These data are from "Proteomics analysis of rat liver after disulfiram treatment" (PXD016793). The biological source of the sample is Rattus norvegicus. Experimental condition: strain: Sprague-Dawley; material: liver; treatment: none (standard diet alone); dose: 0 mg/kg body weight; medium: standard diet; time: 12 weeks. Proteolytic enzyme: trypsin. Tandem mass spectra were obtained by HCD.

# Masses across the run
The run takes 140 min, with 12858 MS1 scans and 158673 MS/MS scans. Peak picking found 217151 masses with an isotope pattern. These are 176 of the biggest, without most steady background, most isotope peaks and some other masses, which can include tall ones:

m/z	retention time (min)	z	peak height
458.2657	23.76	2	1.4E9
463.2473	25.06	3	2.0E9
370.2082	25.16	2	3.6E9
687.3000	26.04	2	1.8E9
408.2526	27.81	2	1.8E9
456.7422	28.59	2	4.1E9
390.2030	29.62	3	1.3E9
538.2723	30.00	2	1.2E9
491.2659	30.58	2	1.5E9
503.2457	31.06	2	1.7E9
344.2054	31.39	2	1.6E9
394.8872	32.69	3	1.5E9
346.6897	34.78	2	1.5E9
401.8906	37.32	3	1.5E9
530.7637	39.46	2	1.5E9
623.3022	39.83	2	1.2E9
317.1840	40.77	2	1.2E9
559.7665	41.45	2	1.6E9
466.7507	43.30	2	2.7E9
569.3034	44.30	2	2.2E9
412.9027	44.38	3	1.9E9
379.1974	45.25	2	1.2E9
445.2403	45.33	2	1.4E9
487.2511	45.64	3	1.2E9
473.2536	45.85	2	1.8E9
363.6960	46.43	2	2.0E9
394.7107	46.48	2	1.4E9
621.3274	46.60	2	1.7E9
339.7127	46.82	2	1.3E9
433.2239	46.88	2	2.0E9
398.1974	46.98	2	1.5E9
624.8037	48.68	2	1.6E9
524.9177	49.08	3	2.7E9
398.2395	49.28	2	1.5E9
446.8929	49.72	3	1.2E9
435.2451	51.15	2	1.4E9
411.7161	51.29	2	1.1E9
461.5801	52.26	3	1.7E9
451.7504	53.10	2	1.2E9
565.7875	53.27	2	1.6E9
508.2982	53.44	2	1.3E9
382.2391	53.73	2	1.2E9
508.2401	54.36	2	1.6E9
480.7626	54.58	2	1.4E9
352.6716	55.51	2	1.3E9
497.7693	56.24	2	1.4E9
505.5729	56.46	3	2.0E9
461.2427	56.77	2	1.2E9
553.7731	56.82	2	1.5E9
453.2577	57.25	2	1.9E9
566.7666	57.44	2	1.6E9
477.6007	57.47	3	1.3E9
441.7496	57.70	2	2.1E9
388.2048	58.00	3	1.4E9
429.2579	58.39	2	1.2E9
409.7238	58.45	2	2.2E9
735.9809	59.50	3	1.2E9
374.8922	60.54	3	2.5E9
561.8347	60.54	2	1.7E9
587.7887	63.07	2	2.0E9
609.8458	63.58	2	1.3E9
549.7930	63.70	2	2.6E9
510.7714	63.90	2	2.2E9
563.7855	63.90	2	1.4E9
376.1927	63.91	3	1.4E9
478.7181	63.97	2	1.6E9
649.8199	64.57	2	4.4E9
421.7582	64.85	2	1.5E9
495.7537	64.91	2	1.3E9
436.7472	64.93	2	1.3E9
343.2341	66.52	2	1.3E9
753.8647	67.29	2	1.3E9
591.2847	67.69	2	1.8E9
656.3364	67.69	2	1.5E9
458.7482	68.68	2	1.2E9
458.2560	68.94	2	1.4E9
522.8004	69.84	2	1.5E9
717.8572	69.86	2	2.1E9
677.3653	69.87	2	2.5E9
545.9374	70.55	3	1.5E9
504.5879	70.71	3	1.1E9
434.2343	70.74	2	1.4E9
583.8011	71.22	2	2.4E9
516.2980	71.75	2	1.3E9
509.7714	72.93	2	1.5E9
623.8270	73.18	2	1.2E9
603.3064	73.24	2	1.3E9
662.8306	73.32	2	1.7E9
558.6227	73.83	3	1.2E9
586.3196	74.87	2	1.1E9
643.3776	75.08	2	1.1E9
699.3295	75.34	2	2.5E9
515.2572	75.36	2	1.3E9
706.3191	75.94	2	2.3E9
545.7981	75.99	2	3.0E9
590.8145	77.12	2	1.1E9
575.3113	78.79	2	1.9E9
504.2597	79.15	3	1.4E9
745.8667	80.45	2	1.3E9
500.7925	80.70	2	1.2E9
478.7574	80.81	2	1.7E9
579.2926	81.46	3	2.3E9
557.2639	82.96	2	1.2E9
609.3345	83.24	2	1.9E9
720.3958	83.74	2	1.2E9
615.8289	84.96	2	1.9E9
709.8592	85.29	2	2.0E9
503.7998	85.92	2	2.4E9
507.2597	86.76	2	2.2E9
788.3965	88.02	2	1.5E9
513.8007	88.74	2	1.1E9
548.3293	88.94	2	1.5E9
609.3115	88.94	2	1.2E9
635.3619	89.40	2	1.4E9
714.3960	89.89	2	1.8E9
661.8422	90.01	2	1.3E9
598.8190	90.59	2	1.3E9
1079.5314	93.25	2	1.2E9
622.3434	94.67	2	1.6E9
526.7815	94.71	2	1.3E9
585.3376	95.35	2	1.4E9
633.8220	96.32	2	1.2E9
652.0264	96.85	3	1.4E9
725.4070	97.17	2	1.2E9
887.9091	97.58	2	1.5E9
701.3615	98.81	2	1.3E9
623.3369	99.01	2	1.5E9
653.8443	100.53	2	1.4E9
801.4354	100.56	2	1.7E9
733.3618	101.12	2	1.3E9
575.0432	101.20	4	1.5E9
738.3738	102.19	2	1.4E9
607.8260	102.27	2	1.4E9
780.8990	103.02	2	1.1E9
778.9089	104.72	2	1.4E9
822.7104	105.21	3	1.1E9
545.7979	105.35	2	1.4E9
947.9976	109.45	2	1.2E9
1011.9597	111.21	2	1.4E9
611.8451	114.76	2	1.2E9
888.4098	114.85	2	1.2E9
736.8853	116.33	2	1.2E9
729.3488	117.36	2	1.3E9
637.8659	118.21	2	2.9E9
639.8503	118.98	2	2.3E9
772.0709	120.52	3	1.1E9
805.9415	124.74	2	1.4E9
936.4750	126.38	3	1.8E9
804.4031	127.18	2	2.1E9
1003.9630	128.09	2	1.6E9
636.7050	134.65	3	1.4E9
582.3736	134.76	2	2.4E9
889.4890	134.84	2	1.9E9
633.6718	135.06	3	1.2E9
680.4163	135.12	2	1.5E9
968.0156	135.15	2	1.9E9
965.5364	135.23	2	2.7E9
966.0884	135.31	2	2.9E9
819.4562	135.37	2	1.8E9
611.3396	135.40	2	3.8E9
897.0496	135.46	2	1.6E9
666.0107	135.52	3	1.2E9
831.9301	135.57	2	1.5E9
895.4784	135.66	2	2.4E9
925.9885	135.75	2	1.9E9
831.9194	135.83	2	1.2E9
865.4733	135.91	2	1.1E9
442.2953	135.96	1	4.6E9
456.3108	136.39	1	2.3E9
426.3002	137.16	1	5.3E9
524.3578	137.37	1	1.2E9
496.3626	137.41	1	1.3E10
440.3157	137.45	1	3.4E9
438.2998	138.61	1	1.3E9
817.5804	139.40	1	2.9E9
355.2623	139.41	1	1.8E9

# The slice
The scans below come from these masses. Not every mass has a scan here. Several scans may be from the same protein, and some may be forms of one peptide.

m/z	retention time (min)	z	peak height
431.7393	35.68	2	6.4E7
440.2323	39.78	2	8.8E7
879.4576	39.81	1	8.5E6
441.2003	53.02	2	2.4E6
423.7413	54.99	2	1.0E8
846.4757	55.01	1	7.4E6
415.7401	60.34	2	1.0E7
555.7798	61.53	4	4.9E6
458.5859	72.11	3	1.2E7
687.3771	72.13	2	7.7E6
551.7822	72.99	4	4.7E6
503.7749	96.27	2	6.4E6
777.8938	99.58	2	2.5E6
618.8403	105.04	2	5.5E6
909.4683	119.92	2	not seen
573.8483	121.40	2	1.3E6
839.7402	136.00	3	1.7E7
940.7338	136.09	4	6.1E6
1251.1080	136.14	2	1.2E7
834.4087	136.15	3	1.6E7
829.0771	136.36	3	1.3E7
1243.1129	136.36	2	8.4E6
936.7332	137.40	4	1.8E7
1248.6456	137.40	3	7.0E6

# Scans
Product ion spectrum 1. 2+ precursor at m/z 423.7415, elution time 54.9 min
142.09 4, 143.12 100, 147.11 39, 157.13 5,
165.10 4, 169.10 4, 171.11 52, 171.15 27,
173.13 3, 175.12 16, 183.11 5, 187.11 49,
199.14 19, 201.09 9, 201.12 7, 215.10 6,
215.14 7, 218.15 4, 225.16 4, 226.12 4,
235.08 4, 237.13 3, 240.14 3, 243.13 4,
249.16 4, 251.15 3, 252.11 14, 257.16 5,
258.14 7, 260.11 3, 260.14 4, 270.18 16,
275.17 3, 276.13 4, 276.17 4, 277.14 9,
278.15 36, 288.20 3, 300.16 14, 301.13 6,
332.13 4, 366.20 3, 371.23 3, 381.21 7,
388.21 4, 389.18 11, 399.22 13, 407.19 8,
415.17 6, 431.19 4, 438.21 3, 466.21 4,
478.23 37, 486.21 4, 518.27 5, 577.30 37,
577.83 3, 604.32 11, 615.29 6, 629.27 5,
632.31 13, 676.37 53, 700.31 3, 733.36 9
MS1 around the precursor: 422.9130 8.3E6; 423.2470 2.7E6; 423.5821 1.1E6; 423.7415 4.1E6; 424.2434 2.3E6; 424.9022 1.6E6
Matches:
* AVVVAEMK | almost certain, 99%
Annotation: 143.12 a2, 147.11 y1, 171.11 b2, 171.15 internal-VV-28, 199.14 internal-VV, 201.09 internal-AE, 260.14 y2-18, 270.18 b3, 278.15 y2, 300.16 internal-VAE, 332.13 internal-AEM, 389.18 y3-18, 399.22 internal-VVAE, 407.19 y3, 431.19 internal-VAEM, 478.23 y4, 577.30 y5, 676.37 y6

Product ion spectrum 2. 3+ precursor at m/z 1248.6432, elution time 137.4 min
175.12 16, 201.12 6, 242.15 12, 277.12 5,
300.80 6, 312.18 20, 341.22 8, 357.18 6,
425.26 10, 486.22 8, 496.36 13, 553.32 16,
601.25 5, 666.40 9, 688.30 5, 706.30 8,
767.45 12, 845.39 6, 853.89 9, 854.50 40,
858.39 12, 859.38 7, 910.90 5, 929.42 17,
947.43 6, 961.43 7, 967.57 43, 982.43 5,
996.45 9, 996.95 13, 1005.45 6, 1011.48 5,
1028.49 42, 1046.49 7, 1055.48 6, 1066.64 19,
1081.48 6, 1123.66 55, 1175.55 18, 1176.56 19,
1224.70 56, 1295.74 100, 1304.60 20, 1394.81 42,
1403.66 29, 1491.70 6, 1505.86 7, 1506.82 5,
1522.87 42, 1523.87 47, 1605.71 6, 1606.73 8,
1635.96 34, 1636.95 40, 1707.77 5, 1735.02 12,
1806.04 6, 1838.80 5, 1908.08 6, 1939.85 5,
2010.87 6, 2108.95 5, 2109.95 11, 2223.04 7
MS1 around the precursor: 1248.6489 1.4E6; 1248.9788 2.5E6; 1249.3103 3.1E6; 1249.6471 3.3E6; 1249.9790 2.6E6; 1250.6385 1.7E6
Matches:
* DLQEDKEAVFEVSDTMTAVLQVATGVISTLQIHR | almost certain, 99%
Annotation: 175.12 y1, 201.12 a2, 242.15 internal-LQ, 277.12 internal-FE, 312.18 y2, 341.22 internal-VLQ, 357.18 b3, 425.26 y3, 486.22 b4, 553.32 y4, 601.25 b5, 666.40 y5, 767.45 y6, 845.39 b15-17^2+, 853.89 b15^2+, 858.39 b7, 910.90 b16-17^2+, 929.42 b8, 961.43 b17-17^2+, 967.57 y8, 996.45 b18-18^2+, 996.95 b18-17^2+, 1005.45 b18^2+, 1028.49 b9, 1066.64 y9, 1123.66 y10, 1175.55 b10, 1176.56 b10 iso1, 1224.70 y11, 1295.74 y12, 1304.60 b11, 1394.81 y13, 1403.66 b12, 1505.86 y14-17, 1522.87 y14, 1523.87 y14 iso1, 1605.71 b14, 1606.73 b14 iso1, 1635.96 y15, 1636.95 y15 iso1, 1735.02 y16

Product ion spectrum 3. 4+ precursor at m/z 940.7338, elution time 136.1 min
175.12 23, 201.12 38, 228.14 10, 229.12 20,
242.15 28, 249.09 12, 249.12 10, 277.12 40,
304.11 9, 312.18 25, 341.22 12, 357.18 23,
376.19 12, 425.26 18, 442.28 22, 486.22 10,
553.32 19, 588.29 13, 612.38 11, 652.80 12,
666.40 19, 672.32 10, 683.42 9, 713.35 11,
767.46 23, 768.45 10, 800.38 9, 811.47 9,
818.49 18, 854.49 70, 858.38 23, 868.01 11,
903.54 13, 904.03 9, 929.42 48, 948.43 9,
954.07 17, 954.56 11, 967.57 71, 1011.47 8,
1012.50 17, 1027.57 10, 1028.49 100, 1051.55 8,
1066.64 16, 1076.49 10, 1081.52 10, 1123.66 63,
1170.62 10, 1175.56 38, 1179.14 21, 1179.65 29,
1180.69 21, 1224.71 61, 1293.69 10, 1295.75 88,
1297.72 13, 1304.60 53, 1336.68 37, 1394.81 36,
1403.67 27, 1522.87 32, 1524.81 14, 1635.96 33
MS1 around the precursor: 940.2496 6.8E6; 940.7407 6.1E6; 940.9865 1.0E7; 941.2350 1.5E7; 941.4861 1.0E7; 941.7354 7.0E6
Relative to scan 2, the neutral mass is about 16.00 Da heavier. Recurring here: scan 2's y8, y9, y10, y11, y12, y13, y14 and y15.
Matches:
* DLQEDKEAVFEVSDTM[Oxidation]TAVLQVATGVISTLQIHR | almost certain, 99%
Annotation: 175.12 y1, 201.12 a2, 228.14 internal-QV, 229.12 b2, 242.15 internal-LQ, 249.09 internal-TM[Oxidation], 249.12 internal-FE-28, 277.12 internal-FE, 304.11 internal-SDT, 312.18 y2, 341.22 internal-VLQ, 357.18 b3, 376.19 internal-VFE, 425.26 y3, 486.22 b4, 553.32 y4, 588.29 b10^2+, 652.80 b11^2+, 666.40 y5, 767.46 y6, 818.49 y15^2+, 854.49 y7, 858.38 b7, 868.01 y16^2+, 903.54 y17^2+, 929.42 b8, 954.07 y18^2+, 967.57 y8, 1011.47 b9-17, 1027.57 y19^2+, 1028.49 b9, 1066.64 y9, 1123.66 y10, 1170.62 y22-17^2+, 1175.56 b10, 1179.14 y22^2+, 1224.71 y11, 1295.75 y12, 1304.60 b11, 1394.81 y13, 1403.67 b12, 1522.87 y14, 1635.96 y15

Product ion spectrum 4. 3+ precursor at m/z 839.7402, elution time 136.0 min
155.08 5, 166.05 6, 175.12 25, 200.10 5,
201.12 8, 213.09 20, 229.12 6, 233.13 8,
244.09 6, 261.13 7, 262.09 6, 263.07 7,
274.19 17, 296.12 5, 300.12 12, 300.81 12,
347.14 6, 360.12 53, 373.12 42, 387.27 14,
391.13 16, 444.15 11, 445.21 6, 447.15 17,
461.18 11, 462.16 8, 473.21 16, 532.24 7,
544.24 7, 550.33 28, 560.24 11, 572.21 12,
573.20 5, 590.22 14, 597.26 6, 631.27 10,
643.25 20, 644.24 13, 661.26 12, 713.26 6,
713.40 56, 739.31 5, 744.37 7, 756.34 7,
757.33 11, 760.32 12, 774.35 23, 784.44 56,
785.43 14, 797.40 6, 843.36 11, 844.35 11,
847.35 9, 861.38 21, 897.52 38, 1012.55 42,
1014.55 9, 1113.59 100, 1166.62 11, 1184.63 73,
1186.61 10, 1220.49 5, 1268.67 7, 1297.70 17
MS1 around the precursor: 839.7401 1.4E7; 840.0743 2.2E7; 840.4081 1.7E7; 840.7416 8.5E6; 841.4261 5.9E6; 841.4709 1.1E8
Matches:
* ENM[Oxidation]AQALSPDM[Oxidation]LATDLAYYLVR | almost certain, 99%
Annotation: 175.12 y1, 200.10 internal-AQ, 201.12 internal-LS, 213.09 internal-PD, 229.12 internal-DL, 233.13 internal-M[Oxidation]L-28, 244.09 b2, 261.13 internal-M[Oxidation]L, 262.09 internal-NM[Oxidation], 263.07 internal-DM[Oxidation], 274.19 y2, 300.12 internal-SPD, 347.14 internal-M[Oxidation]AQ, 360.12 internal-PDM[Oxidation], 373.12 b3-18, 387.27 y3, 391.13 b3, 444.15 b4-18, 447.15 internal-SPDM[Oxidation], 461.18 internal-NM[Oxidation]AQ, 462.16 b4, 473.21 internal-PDM[Oxidation]L, 544.24 internal-PDM[Oxidation]LA, 550.33 y4, 572.21 b5-18, 573.20 b5-17, 590.22 b5, 597.26 b6-64, 643.25 b6-18, 644.24 b6-17, 661.26 b6, 713.40 y5, 756.34 b7-18, 757.33 b7-17, 774.35 b7, 784.44 y6, 843.36 b8-18, 844.35 b8-17, 861.38 b8, 897.52 y7, 1012.55 y8, 1113.59 y9, 1166.62 y10-18, 1184.63 y10, 1220.49 b11, 1297.70 y11

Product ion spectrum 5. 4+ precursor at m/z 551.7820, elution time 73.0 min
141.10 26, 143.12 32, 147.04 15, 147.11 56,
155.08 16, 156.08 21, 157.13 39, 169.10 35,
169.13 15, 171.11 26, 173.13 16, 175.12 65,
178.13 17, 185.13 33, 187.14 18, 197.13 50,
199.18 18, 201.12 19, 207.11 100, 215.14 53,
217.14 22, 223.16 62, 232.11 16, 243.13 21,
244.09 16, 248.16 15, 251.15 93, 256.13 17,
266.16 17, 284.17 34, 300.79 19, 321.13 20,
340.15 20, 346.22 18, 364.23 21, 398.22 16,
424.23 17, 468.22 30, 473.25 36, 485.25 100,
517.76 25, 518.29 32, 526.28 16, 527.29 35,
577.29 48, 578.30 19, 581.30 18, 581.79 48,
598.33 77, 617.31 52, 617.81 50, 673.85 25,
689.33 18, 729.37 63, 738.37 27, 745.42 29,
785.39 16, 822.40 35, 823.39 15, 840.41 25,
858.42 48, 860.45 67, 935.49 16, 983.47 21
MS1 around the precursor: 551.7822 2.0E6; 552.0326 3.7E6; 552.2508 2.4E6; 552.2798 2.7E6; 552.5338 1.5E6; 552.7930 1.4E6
Matches:
* HLLYQNHQQALEMISNHK | almost certain, 99%
Annotation: 147.11 y1, 157.13 internal-AL-28, 173.13 internal-IS-28, 185.13 internal-AL, 201.12 internal-IS, 215.14 internal-LE-28, 223.16 a2, 243.13 internal-LE, 251.15 b2, 266.16 y2-18, 284.17 y2, 346.22 b3-18, 364.23 b3, 398.22 y3, 468.22 y4-17, 485.25 y4, 517.76 b8^2+, 527.29 b4, 577.29 y10-17^2+, 581.30 y5-17, 581.79 b9^2+, 598.33 y5, 617.31 b10^2+, 673.85 b11^2+, 729.37 y6, 738.37 b12^2+, 840.41 y7-18, 858.42 y7, 860.45 b14^2+

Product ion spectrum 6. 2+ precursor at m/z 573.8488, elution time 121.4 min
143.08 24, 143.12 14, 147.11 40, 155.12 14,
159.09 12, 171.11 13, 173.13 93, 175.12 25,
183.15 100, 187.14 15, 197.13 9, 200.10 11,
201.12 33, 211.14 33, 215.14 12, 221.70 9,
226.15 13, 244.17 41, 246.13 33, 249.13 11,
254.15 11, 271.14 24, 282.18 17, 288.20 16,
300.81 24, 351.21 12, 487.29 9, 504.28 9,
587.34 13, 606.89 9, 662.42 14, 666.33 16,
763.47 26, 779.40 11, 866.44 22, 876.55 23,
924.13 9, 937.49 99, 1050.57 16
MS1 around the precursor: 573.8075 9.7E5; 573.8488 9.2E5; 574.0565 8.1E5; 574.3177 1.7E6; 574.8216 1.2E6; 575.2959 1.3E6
Matches:
* AAQLTAFALLK | highly likely, 90%
Annotation: 143.08 b2, 147.11 y1, 271.14 b3, 662.42 y6, 763.47 y7, 876.55 y8

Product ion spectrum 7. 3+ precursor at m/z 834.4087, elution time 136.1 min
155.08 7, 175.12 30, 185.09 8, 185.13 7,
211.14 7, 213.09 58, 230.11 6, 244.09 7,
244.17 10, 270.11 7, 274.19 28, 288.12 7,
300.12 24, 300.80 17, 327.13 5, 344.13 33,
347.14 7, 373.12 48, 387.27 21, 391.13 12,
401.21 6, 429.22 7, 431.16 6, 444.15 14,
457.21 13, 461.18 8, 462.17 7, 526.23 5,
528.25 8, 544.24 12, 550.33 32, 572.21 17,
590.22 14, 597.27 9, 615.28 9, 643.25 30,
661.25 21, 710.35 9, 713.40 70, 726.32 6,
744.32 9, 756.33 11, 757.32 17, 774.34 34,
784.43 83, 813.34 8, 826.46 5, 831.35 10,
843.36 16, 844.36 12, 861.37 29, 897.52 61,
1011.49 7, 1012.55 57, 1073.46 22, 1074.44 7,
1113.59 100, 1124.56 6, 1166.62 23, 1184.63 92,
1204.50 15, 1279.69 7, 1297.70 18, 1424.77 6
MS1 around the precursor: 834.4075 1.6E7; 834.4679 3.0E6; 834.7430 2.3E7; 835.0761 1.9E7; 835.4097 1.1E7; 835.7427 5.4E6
Compared with scan 4, the neutral mass is about 15.99 Da lighter. The peaks in common include that scan's y3, y4, y5, y6, y7, y8, y9 and y10. Moved by the same mass: that scan's b11 to 1204.50.
Matches:
* ENM[Oxidation]AQALSPDMLATDLAYYLVR | almost certain, 99%
Annotation: 175.12 y1, 185.09 internal-SP, 185.13 internal-AL, 213.09 internal-PD, 244.09 b2, 270.11 internal-ATD-18, 274.19 y2, 288.12 internal-ATD, 300.12 internal-SPD, 327.13 internal-YY, 344.13 internal-PDM, 347.14 internal-M[Oxidation]AQ, 373.12 b3-18, 387.27 y3, 391.13 b3, 401.21 internal-LATD, 431.16 internal-SPDM, 457.21 internal-PDML, 461.18 internal-NM[Oxidation]AQ, 462.17 b4, 528.25 internal-PDMLA, 550.33 y4, 572.21 b5-18, 597.27 b6-64, 643.25 b6-18, 661.25 b6, 710.35 b7-64, 713.40 y5, 756.33 b7-18, 757.32 b7-17, 774.34 b7, 784.43 y6, 843.36 b8-18, 844.36 b8-17, 861.37 b8, 897.52 y7, 1012.55 y8, 1073.46 b10, 1113.59 y9, 1166.62 y10-18, 1184.63 y10, 1204.50 b11, 1279.69 y11-18

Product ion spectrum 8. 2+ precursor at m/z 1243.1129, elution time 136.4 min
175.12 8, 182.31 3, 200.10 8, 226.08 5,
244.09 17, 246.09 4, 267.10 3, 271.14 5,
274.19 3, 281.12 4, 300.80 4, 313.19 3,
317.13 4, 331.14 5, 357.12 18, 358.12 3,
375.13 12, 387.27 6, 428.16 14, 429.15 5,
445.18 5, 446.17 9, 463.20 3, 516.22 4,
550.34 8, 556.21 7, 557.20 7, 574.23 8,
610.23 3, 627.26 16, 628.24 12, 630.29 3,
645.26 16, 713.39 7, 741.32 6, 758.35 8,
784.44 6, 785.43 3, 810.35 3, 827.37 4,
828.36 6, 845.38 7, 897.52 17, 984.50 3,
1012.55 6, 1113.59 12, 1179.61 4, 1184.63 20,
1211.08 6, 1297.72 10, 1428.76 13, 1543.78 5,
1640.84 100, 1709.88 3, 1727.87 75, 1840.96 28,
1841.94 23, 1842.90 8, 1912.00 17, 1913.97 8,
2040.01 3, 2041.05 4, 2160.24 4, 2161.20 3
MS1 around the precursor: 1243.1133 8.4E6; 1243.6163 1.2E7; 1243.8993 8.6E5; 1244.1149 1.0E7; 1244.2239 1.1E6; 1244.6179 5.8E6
Against scan 7, the neutral mass is about 15.99 Da lighter. Shared peaks include that scan's y3, y4, y5, y6, y7, y8, y9 and y10. Moved by the same mass: scan 7's b3 to 375.13, b4 to 446.17, b6 to 645.26, b7 to 758.35, b8 to 845.38.
Matches:
* ENMAQALSPDMLATDLAYYLVR | almost certain, 99%
Annotation: 175.12 y1, 200.10 internal-AQ, 226.08 b2-18, 244.09 b2, 246.09 internal-NM, 271.14 internal-AQA, 274.19 y2, 313.19 internal-QAL, 317.13 internal-NMA, 331.14 internal-MAQ, 357.12 b3-18, 375.13 b3, 387.27 y3, 428.16 b4-18, 429.15 b4-17, 445.18 internal-NMAQ, 446.17 b4, 550.34 y4, 556.21 b5-18, 557.20 b5-17, 574.23 b5, 627.26 b6-18, 628.24 b6-17, 645.26 b6, 713.39 y5, 741.32 b7-17, 758.35 b7, 784.44 y6, 827.37 b8-18, 828.36 b8-17, 845.38 b8, 897.52 y7, 1012.55 y8, 1113.59 y9, 1184.63 y10, 1297.72 y11, 1428.76 y12, 1543.78 y13, 1640.84 y14, 1709.88 y15-18, 1727.87 y15, 1840.96 y16, 1912.00 y17

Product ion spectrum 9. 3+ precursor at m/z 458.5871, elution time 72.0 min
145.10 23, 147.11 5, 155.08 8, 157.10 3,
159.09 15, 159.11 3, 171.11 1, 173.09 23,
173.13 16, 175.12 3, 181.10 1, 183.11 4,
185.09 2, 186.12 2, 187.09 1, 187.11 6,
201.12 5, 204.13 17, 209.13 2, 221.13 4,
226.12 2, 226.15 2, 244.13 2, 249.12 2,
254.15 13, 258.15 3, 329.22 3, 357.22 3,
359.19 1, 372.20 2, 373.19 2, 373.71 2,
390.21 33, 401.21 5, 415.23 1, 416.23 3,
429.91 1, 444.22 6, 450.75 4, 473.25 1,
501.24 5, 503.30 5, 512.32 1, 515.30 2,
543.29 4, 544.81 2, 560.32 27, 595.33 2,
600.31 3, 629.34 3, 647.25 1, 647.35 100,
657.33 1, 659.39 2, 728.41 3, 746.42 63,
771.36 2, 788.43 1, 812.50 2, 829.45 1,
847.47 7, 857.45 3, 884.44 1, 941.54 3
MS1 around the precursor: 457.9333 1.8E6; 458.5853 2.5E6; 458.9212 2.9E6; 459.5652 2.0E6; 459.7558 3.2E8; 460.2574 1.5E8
Matches:
* SPTFELERPVAK | highly likely, 90%
Annotation: 147.11 y1, 157.10 a2, 159.11 y3^2+, 185.09 b2, 201.12 y2-17, 258.15 a3, 544.81 y9^2+, 595.33 y10^2+, 812.50 y7, 941.54 y8

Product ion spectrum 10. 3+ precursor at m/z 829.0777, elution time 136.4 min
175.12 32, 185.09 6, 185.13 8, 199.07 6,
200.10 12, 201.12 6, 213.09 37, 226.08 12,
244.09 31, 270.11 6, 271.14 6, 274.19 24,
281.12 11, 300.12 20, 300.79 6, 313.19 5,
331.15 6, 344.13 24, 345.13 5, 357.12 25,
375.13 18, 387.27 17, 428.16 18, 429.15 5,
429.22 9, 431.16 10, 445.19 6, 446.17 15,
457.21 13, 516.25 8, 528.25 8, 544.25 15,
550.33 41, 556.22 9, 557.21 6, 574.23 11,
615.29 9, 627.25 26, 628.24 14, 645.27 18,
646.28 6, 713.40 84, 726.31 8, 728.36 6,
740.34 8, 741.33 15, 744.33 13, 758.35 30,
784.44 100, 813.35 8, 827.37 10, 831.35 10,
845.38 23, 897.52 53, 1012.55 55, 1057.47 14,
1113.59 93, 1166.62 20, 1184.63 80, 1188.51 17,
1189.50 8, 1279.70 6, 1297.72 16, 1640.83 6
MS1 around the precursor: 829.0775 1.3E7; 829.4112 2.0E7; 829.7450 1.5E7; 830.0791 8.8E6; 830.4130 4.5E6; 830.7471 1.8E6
The same neutral mass as scan 8, at another charge and at about the same time. The peaks in common include that scan's y5, y6, y7, y8, y9, y10, y11 and y14.
Matches:
* ENMAQALSPDMLATDLAYYLVR | almost certain, 99%
Annotation: 175.12 y1, 185.09 internal-SP, 185.13 internal-AL, 200.10 internal-AQ, 201.12 internal-LS, 213.09 internal-PD, 226.08 b2-18, 244.09 b2, 271.14 internal-AQA, 274.19 y2, 300.12 internal-SPD, 313.19 internal-QAL, 331.15 internal-MAQ, 344.13 internal-PDM, 357.12 b3-18, 375.13 b3, 387.27 y3, 428.16 b4-18, 431.16 internal-SPDM, 445.19 internal-NMAQ, 446.17 b4, 457.21 internal-PDML, 528.25 internal-PDMLA, 550.33 y4, 556.22 b5-18, 557.21 b5-17, 574.23 b5, 627.25 b6-18, 628.24 b6-17, 645.27 b6, 713.40 y5, 740.34 b7-18, 741.33 b7-17, 758.35 b7, 784.44 y6, 827.37 b8-18, 845.38 b8, 897.52 y7, 1012.55 y8, 1057.47 b10, 1113.59 y9, 1166.62 y10-18, 1184.63 y10, 1188.51 b11, 1279.70 y11-18, 1297.72 y11, 1640.83 y14

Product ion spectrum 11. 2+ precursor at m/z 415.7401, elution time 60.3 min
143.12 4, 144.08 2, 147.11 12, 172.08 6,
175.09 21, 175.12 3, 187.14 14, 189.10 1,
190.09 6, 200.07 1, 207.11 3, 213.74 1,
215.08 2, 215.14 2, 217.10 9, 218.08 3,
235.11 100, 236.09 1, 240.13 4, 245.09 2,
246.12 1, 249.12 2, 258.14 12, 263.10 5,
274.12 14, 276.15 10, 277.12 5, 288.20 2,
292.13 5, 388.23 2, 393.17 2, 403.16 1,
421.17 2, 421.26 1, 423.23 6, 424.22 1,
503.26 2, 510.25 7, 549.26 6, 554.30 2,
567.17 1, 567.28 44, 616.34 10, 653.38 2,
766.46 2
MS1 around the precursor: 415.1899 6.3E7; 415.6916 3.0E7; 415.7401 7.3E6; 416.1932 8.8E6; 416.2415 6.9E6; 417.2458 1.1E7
Matches:
* TILDNVR | highly likely, 90%
Annotation: 175.12 y1, 187.14 a2, 215.14 b2, 388.23 y3, 503.26 y4, 616.34 y5

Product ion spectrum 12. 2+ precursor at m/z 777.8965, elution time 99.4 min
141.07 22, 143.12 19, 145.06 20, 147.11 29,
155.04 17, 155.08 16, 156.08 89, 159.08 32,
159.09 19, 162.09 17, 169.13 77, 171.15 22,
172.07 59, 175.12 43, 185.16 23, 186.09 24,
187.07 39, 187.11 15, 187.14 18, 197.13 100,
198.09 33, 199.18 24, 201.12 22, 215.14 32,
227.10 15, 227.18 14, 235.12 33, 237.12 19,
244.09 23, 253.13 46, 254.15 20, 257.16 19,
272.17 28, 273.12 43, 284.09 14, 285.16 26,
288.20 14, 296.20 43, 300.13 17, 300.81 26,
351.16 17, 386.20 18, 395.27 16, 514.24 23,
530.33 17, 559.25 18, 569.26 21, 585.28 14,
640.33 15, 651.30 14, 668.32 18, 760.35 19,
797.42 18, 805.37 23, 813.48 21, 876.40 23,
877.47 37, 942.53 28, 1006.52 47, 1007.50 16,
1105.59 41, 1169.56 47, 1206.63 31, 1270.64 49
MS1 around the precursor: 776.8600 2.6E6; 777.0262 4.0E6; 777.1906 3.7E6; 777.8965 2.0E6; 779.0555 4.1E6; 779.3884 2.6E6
Matches:
* GNITYETM[Oxidation]VEILR | almost certain, 99%
Annotation: 155.04 b2-17, 172.07 b2, 175.12 y1, 257.16 a3, 285.16 b3, 288.20 y2, 386.20 b4, 530.33 y4, 813.48 y7-64, 877.47 y7, 942.53 y8-64, 1006.52 y8, 1105.59 y9-64, 1206.63 y10-64, 1270.64 y10

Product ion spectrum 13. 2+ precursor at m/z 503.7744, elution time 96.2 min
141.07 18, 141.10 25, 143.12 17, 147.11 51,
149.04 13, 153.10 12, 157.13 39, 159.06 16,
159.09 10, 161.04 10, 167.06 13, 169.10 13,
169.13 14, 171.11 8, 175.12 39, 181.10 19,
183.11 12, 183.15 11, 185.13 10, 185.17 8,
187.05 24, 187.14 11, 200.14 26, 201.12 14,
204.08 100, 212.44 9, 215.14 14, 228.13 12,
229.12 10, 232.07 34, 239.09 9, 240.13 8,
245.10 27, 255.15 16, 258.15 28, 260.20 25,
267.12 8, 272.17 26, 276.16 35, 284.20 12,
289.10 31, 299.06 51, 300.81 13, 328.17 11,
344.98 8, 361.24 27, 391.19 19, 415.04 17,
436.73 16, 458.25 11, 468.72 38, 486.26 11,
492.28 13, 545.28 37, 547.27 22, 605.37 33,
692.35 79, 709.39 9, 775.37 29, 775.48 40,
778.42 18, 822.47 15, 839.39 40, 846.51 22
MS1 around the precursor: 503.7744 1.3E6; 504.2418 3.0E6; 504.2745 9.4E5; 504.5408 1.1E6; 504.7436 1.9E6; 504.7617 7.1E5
Matches:
* C[Carbamidomethyl]AGLLMTLK | almost certain, 99%
Annotation: 147.11 y1, 204.08 a2, 232.07 b2, 260.20 y2, 284.20 internal-GLL, 289.10 b3, 361.24 y3, 492.28 y4, 605.37 y5, 775.48 y7, 846.51 y8
Another precursor seems to contribute: APM[Oxidation]FSWPR, charge 2, m/z 504.24; its peaks: 169.10 b2, 175.12 y1, 272.17 y2, 458.25 y3, 545.28 y4, 692.35 y5, 839.39 y6

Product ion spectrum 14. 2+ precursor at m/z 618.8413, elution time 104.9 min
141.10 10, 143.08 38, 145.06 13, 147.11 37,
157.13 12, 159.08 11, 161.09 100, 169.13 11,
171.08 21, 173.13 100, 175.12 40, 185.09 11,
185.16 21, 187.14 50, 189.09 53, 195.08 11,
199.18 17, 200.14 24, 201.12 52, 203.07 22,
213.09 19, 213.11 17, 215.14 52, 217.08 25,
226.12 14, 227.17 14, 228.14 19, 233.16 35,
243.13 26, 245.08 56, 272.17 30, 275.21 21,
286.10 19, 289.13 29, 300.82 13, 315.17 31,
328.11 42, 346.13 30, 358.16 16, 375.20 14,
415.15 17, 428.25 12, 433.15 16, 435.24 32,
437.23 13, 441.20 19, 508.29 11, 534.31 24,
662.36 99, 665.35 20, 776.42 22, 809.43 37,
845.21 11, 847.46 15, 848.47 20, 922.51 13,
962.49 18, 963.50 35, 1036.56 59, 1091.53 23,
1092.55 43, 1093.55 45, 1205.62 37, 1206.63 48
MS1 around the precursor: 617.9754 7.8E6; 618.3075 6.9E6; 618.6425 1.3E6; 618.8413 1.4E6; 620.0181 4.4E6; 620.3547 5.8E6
Matches:
* TVNLFPQYVR | almost certain, 99%
Annotation: 173.13 a2, 175.12 y1, 201.12 b2, 315.17 b3, 375.20 internal-NLF, 428.25 b4, 662.36 y5, 809.43 y6, 922.51 y7, 963.50 b8, 1036.56 y8

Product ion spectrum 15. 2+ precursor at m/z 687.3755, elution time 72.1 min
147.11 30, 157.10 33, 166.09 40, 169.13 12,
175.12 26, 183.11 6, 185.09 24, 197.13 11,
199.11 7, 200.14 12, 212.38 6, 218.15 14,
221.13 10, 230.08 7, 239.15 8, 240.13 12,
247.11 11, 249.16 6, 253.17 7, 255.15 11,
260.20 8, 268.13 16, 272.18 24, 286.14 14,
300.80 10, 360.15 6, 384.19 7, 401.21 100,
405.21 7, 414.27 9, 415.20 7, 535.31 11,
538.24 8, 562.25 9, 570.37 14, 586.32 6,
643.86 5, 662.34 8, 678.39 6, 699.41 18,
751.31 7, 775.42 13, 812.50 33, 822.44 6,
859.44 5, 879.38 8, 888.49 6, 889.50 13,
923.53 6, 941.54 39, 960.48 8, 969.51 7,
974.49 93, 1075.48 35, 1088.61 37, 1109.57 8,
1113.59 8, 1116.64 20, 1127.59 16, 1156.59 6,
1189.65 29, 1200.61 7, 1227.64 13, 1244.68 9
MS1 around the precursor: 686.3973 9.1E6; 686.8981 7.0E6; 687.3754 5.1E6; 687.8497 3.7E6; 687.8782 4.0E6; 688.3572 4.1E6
Same neutral mass as scan 9, in a different charge state and at about the same time. Shared peaks include that scan's b2, y1, y7 and y8.
Matches:
* SPTFELERPVAK | almost certain, 99%
Annotation: 147.11 y1, 157.10 a2, 185.09 b2, 218.15 y2, 268.13 b3-18, 286.14 b3, 414.27 y4, 415.20 b4-18, 562.25 b5, 570.37 y5, 586.32 y10-18^2+, 643.86 y11^2+, 699.41 y6, 812.50 y7, 923.53 y8-18, 941.54 y8, 960.48 b8, 1088.61 y9, 1156.59 b10, 1189.65 y10, 1227.64 b11

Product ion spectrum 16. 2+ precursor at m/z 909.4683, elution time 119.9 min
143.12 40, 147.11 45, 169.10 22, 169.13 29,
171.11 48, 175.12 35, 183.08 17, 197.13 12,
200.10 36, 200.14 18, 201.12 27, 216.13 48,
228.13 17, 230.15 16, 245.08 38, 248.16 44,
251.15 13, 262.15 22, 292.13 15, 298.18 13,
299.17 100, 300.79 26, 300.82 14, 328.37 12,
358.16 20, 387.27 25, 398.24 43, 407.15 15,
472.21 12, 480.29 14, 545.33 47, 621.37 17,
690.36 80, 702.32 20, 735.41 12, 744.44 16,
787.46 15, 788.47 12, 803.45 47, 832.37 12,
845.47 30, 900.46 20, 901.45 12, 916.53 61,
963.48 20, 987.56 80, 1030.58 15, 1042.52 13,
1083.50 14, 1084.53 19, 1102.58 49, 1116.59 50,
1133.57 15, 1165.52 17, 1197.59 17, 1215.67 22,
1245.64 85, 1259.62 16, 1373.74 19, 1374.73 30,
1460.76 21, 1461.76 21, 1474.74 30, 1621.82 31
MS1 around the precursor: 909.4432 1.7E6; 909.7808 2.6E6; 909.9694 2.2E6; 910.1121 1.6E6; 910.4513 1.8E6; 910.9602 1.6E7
Matches:
* EDISKEEALLGMDLVR | almost certain, 99%
Annotation: 175.12 y1, 245.08 b2, 358.16 b3, 387.27 y3, 690.36 y6, 702.32 b6, 803.45 y7, 900.46 precursor-18^2+, 916.53 y8, 987.56 y9, 1116.59 y10, 1245.64 y11, 1373.74 y12, 1460.76 y13, 1461.76 y13 iso1

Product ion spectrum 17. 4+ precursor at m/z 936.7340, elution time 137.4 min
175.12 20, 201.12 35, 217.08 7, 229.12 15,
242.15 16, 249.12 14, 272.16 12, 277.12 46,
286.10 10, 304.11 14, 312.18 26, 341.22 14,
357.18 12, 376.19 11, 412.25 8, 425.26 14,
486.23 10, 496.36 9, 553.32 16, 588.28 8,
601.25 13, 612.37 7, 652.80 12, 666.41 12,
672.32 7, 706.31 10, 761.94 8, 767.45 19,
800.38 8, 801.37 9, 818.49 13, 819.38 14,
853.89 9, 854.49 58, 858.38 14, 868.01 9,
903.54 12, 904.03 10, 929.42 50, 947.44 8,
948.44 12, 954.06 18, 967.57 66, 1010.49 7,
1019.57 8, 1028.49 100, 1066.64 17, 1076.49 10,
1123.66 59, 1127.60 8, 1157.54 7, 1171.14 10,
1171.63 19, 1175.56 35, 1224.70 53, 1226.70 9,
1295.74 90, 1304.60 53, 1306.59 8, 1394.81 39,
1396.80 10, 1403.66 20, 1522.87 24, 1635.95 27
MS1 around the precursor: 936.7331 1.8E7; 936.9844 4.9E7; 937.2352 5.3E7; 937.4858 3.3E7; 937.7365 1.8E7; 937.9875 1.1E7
Same neutral mass as scan 2, at another charge and at about the same time. The peaks in common include that scan's y8, y9, y10, y11, y12, y13, y14 and y15.
Matches:
* DLQEDKEAVFEVSDTMTAVLQVATGVISTLQIHR | almost certain, 99%
Annotation: 175.12 y1, 201.12 a2, 217.08 internal-DT, 229.12 b2, 242.15 internal-LQ, 249.12 internal-FE-28, 272.16 internal-TAV, 277.12 internal-FE, 286.10 internal-SDT-18, 304.11 internal-SDT, 312.18 y2, 341.22 internal-VLQ, 357.18 b3, 376.19 internal-VFE, 412.25 internal-AVLQ, 425.26 y3, 486.23 b4, 553.32 y4, 588.28 b10^2+, 601.25 b5, 652.80 b11^2+, 666.41 y5, 761.94 y14^2+, 767.45 y6, 818.49 y15^2+, 853.89 b15^2+, 854.49 y7, 858.38 b7, 868.01 y16^2+, 903.54 y17^2+, 929.42 b8, 954.06 y18^2+, 967.57 y8, 1010.49 b9-18, 1019.57 y19^2+, 1028.49 b9, 1066.64 y9, 1123.66 y10, 1127.60 y21^2+, 1157.54 b10-18, 1171.14 y22^2+, 1175.56 b10, 1224.70 y11, 1295.74 y12, 1304.60 b11, 1394.81 y13, 1403.66 b12, 1522.87 y14, 1635.95 y15

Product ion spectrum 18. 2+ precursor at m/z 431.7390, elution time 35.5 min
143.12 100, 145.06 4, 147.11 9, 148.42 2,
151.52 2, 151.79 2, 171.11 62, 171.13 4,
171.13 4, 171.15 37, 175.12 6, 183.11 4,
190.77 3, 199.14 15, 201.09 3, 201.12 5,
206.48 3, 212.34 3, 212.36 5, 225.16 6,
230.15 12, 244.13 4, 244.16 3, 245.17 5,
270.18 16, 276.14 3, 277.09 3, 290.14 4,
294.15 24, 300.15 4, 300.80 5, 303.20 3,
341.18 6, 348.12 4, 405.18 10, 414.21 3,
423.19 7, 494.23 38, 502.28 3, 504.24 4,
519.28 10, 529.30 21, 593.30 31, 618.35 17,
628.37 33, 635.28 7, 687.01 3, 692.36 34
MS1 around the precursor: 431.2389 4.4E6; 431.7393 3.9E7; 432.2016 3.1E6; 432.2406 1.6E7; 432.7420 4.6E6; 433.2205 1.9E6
Relative to scan 1, this peptide measures about 16.00 Da heavier. Shared peaks include scan 1's b2, b3 and y1. Moved by the same mass: that scan's y2 to 294.15, y3 to 423.19, y4 to 494.23, y5 to 593.30, y6 to 692.36.
Matches:
* AVVVAEM[Oxidation]K | almost certain, 99%
Annotation: 143.12 a2, 147.11 y1, 171.11 b2, 171.15 internal-VV-28, 199.14 internal-VV, 201.09 internal-AE, 230.15 y2-64, 270.18 b3, 276.14 y2-18, 277.09 internal-EM[Oxidation], 294.15 y2, 300.15 internal-VAE, 348.12 internal-AEM[Oxidation], 405.18 y3-18, 423.19 y3, 494.23 y4, 529.30 y5-64, 593.30 y5, 628.37 y6-64, 692.36 y6
Another precursor seems to contribute: SGVVTDGVK, charge 2, m/z 431.24; its peaks: 145.06 b2, 244.13 b3, 303.20 y3, 519.28 y5, 618.35 y6

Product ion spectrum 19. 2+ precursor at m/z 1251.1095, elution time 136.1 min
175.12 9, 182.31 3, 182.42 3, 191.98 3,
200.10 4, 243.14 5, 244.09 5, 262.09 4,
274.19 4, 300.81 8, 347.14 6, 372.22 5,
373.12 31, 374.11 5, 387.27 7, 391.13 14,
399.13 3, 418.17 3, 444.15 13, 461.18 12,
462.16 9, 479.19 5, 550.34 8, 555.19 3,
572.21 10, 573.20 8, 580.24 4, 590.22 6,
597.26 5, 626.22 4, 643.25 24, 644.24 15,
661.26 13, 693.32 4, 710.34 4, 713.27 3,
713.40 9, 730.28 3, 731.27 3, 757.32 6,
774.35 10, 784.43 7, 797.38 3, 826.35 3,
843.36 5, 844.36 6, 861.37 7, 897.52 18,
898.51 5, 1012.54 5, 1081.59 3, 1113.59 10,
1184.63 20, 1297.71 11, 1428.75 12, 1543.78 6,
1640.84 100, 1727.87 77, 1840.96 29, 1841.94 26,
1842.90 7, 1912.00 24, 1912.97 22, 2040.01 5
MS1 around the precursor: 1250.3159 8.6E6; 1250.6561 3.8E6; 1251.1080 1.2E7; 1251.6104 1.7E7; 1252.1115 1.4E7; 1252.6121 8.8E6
The same neutral mass as scan 7, at another charge and at about the same time. The peaks in common include scan 7's y3, y4, y5, y6, y7, y8, y9 and y10.
Matches:
* ENM[Oxidation]AQALSPDMLATDLAYYLVR | almost certain, 99%
Annotation: 175.12 y1, 200.10 internal-AQ, 244.09 b2, 262.09 internal-NM[Oxidation], 274.19 y2, 347.14 internal-M[Oxidation]AQ, 373.12 b3-18, 387.27 y3, 391.13 b3, 418.17 internal-M[Oxidation]AQA, 444.15 b4-18, 461.18 internal-NM[Oxidation]AQ, 462.16 b4, 550.34 y4, 572.21 b5-18, 573.20 b5-17, 590.22 b5, 597.26 b6-64, 643.25 b6-18, 644.24 b6-17, 661.26 b6, 710.34 b7-64, 713.40 y5, 757.32 b7-17, 774.35 b7, 784.43 y6, 797.38 b8-64, 843.36 b8-18, 844.36 b8-17, 861.37 b8, 897.52 y7, 1012.54 y8, 1113.59 y9, 1184.63 y10, 1297.71 y11, 1428.75 y12, 1543.78 y13, 1640.84 y14, 1727.87 y15, 1840.96 y16, 1912.00 y17

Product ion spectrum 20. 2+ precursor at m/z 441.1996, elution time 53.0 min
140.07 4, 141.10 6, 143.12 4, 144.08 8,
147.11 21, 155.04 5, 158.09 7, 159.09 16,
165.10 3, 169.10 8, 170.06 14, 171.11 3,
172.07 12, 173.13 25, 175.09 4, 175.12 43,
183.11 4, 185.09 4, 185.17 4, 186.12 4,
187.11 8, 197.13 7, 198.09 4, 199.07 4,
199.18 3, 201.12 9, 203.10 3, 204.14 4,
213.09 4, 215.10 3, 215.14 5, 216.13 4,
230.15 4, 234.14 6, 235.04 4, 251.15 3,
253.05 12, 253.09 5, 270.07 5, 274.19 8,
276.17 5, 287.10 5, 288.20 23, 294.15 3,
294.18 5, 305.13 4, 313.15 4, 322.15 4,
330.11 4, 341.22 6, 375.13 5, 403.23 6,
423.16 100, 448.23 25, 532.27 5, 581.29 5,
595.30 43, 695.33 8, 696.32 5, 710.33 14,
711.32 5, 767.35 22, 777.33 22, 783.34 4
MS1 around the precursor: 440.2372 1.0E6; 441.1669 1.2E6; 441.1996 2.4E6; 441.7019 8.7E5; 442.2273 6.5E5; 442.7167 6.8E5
Matches:
* NGDFC[Carbamidomethyl]IR | almost certain, 99%
Annotation: 144.08 a2, 155.04 b2-17, 158.09 y1-17, 172.07 b2, 175.12 y1, 270.07 b3-17, 287.10 b3, 288.20 y2, 448.23 y3, 595.30 y4, 710.33 y5, 767.35 y6

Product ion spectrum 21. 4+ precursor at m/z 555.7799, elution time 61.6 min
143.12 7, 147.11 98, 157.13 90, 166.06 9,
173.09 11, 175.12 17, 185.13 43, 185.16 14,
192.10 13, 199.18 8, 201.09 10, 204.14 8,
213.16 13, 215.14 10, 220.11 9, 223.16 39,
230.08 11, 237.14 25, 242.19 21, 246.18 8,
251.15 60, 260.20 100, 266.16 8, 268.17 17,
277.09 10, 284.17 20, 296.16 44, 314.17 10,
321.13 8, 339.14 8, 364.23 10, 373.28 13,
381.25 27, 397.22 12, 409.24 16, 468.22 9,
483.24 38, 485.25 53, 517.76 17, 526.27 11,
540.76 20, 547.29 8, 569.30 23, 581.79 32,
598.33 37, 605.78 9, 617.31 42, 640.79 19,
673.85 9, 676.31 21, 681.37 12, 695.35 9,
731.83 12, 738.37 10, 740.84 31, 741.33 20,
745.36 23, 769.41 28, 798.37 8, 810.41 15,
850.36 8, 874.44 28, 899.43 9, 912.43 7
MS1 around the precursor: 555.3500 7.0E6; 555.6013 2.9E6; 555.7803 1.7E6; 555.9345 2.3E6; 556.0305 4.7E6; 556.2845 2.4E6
Relative to scan 5, the neutral mass is about 15.99 Da heavier. Shared peaks include that scan's b9^2+, b10^2+, b11^2+, b12^2+, y1, y2, y4 and y5. Shifted by that mass: that scan's y6 to 745.36.
Matches:
* HLLYQNHQQALEM[Oxidation]ISNHK | almost certain, 99%
Annotation: 147.11 y1, 223.16 a2, 251.15 b2, 266.16 y2-18, 284.17 y2, 296.16 internal-ALE-18, 314.17 internal-ALE, 321.13 internal-SNH-18, 339.14 internal-SNH, 364.23 b3, 468.22 y4-17, 485.25 y4, 517.76 b8^2+, 581.79 b9^2+, 598.33 y5, 617.31 b10^2+, 673.85 b11^2+, 681.37 y6-64, 738.37 b12^2+, 745.36 y6, 810.41 y7-64

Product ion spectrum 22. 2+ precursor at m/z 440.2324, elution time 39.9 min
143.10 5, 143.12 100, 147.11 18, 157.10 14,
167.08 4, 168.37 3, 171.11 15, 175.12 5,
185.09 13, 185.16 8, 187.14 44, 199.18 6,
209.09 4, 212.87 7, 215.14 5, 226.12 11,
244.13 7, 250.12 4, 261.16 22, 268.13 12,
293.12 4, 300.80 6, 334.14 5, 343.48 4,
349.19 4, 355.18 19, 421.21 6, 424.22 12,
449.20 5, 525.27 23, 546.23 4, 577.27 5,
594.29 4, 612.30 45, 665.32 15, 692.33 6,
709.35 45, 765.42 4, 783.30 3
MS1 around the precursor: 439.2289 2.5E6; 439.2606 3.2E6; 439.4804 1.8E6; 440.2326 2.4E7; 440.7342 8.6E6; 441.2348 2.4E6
Matches:
* GLPSTYNK | almost certain, 99%
Annotation: 143.12 a2, 147.11 y1, 157.10 internal-PS-28, 167.08 internal-PS-18, 171.11 b2, 185.09 internal-PS, 244.13 y2-17, 261.16 y2, 355.18 y6^2+, 424.22 y3, 525.27 y4, 594.29 y5-18, 612.30 y5, 709.35 y6

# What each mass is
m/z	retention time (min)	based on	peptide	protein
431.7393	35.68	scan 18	AVVVAEM[Oxidation]K	Asl
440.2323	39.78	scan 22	GLPSTYNK	Asl
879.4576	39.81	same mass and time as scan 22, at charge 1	GLPSTYNK	Asl
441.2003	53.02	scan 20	NGDFC[Carbamidomethyl]IR	Capn2
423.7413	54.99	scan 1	AVVVAEMK	Asl
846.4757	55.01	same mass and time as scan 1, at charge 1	AVVVAEMK	Asl
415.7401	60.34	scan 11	TILDNVR	Scrn3
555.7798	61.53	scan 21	HLLYQNHQQALEM[Oxidation]ISNHK	Scrn3
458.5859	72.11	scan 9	SPTFELERPVAK	Scrn3
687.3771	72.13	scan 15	SPTFELERPVAK	Scrn3
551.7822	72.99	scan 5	HLLYQNHQQALEMISNHK	Scrn3
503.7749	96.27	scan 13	C[Carbamidomethyl]AGLLMTLK	Asl
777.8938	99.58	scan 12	GNITYETM[Oxidation]VEILR	Scrn3
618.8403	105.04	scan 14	TVNLFPQYVR	Scrn3
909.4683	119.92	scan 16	EDISKEEALLGMDLVR	Scrn3
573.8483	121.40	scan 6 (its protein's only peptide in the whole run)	AAQLTAFALLK	Ncbp2as2 (rests on one peptide)
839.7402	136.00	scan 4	ENM[Oxidation]AQALSPDM[Oxidation]LATDLAYYLVR	Asl
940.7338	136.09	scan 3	DLQEDKEAVFEVSDTM[Oxidation]TAVLQVATGVISTLQIHR	Asl
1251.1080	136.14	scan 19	ENM[Oxidation]AQALSPDMLATDLAYYLVR	Asl
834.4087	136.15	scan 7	ENM[Oxidation]AQALSPDMLATDLAYYLVR	Asl
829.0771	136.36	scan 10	ENMAQALSPDMLATDLAYYLVR	Asl
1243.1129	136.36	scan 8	ENMAQALSPDMLATDLAYYLVR	Asl
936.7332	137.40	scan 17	DLQEDKEAVFEVSDTMTAVLQVATGVISTLQIHR	Asl
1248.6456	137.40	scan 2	DLQEDKEAVFEVSDTMTAVLQVATGVISTLQIHR	Asl

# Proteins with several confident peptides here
- Scans 1, 2, 3, 4, 7, 8, 10, 13, 17, 18, 19 and 22: 5 peptides of Argininosuccinate lyase (Asl, P20673). These scans cover residues 307-379 and 394-401 of its 461 residues.
- Scans 5, 9, 11, 12, 14, 15, 16 and 21: 6 peptides of Secernin 3 (Scrn3, A0A0G2K189). These scans cover residues 99-114, 250-262, 324-335, 345-362, 367-373 and 397-406 of its 418 residues.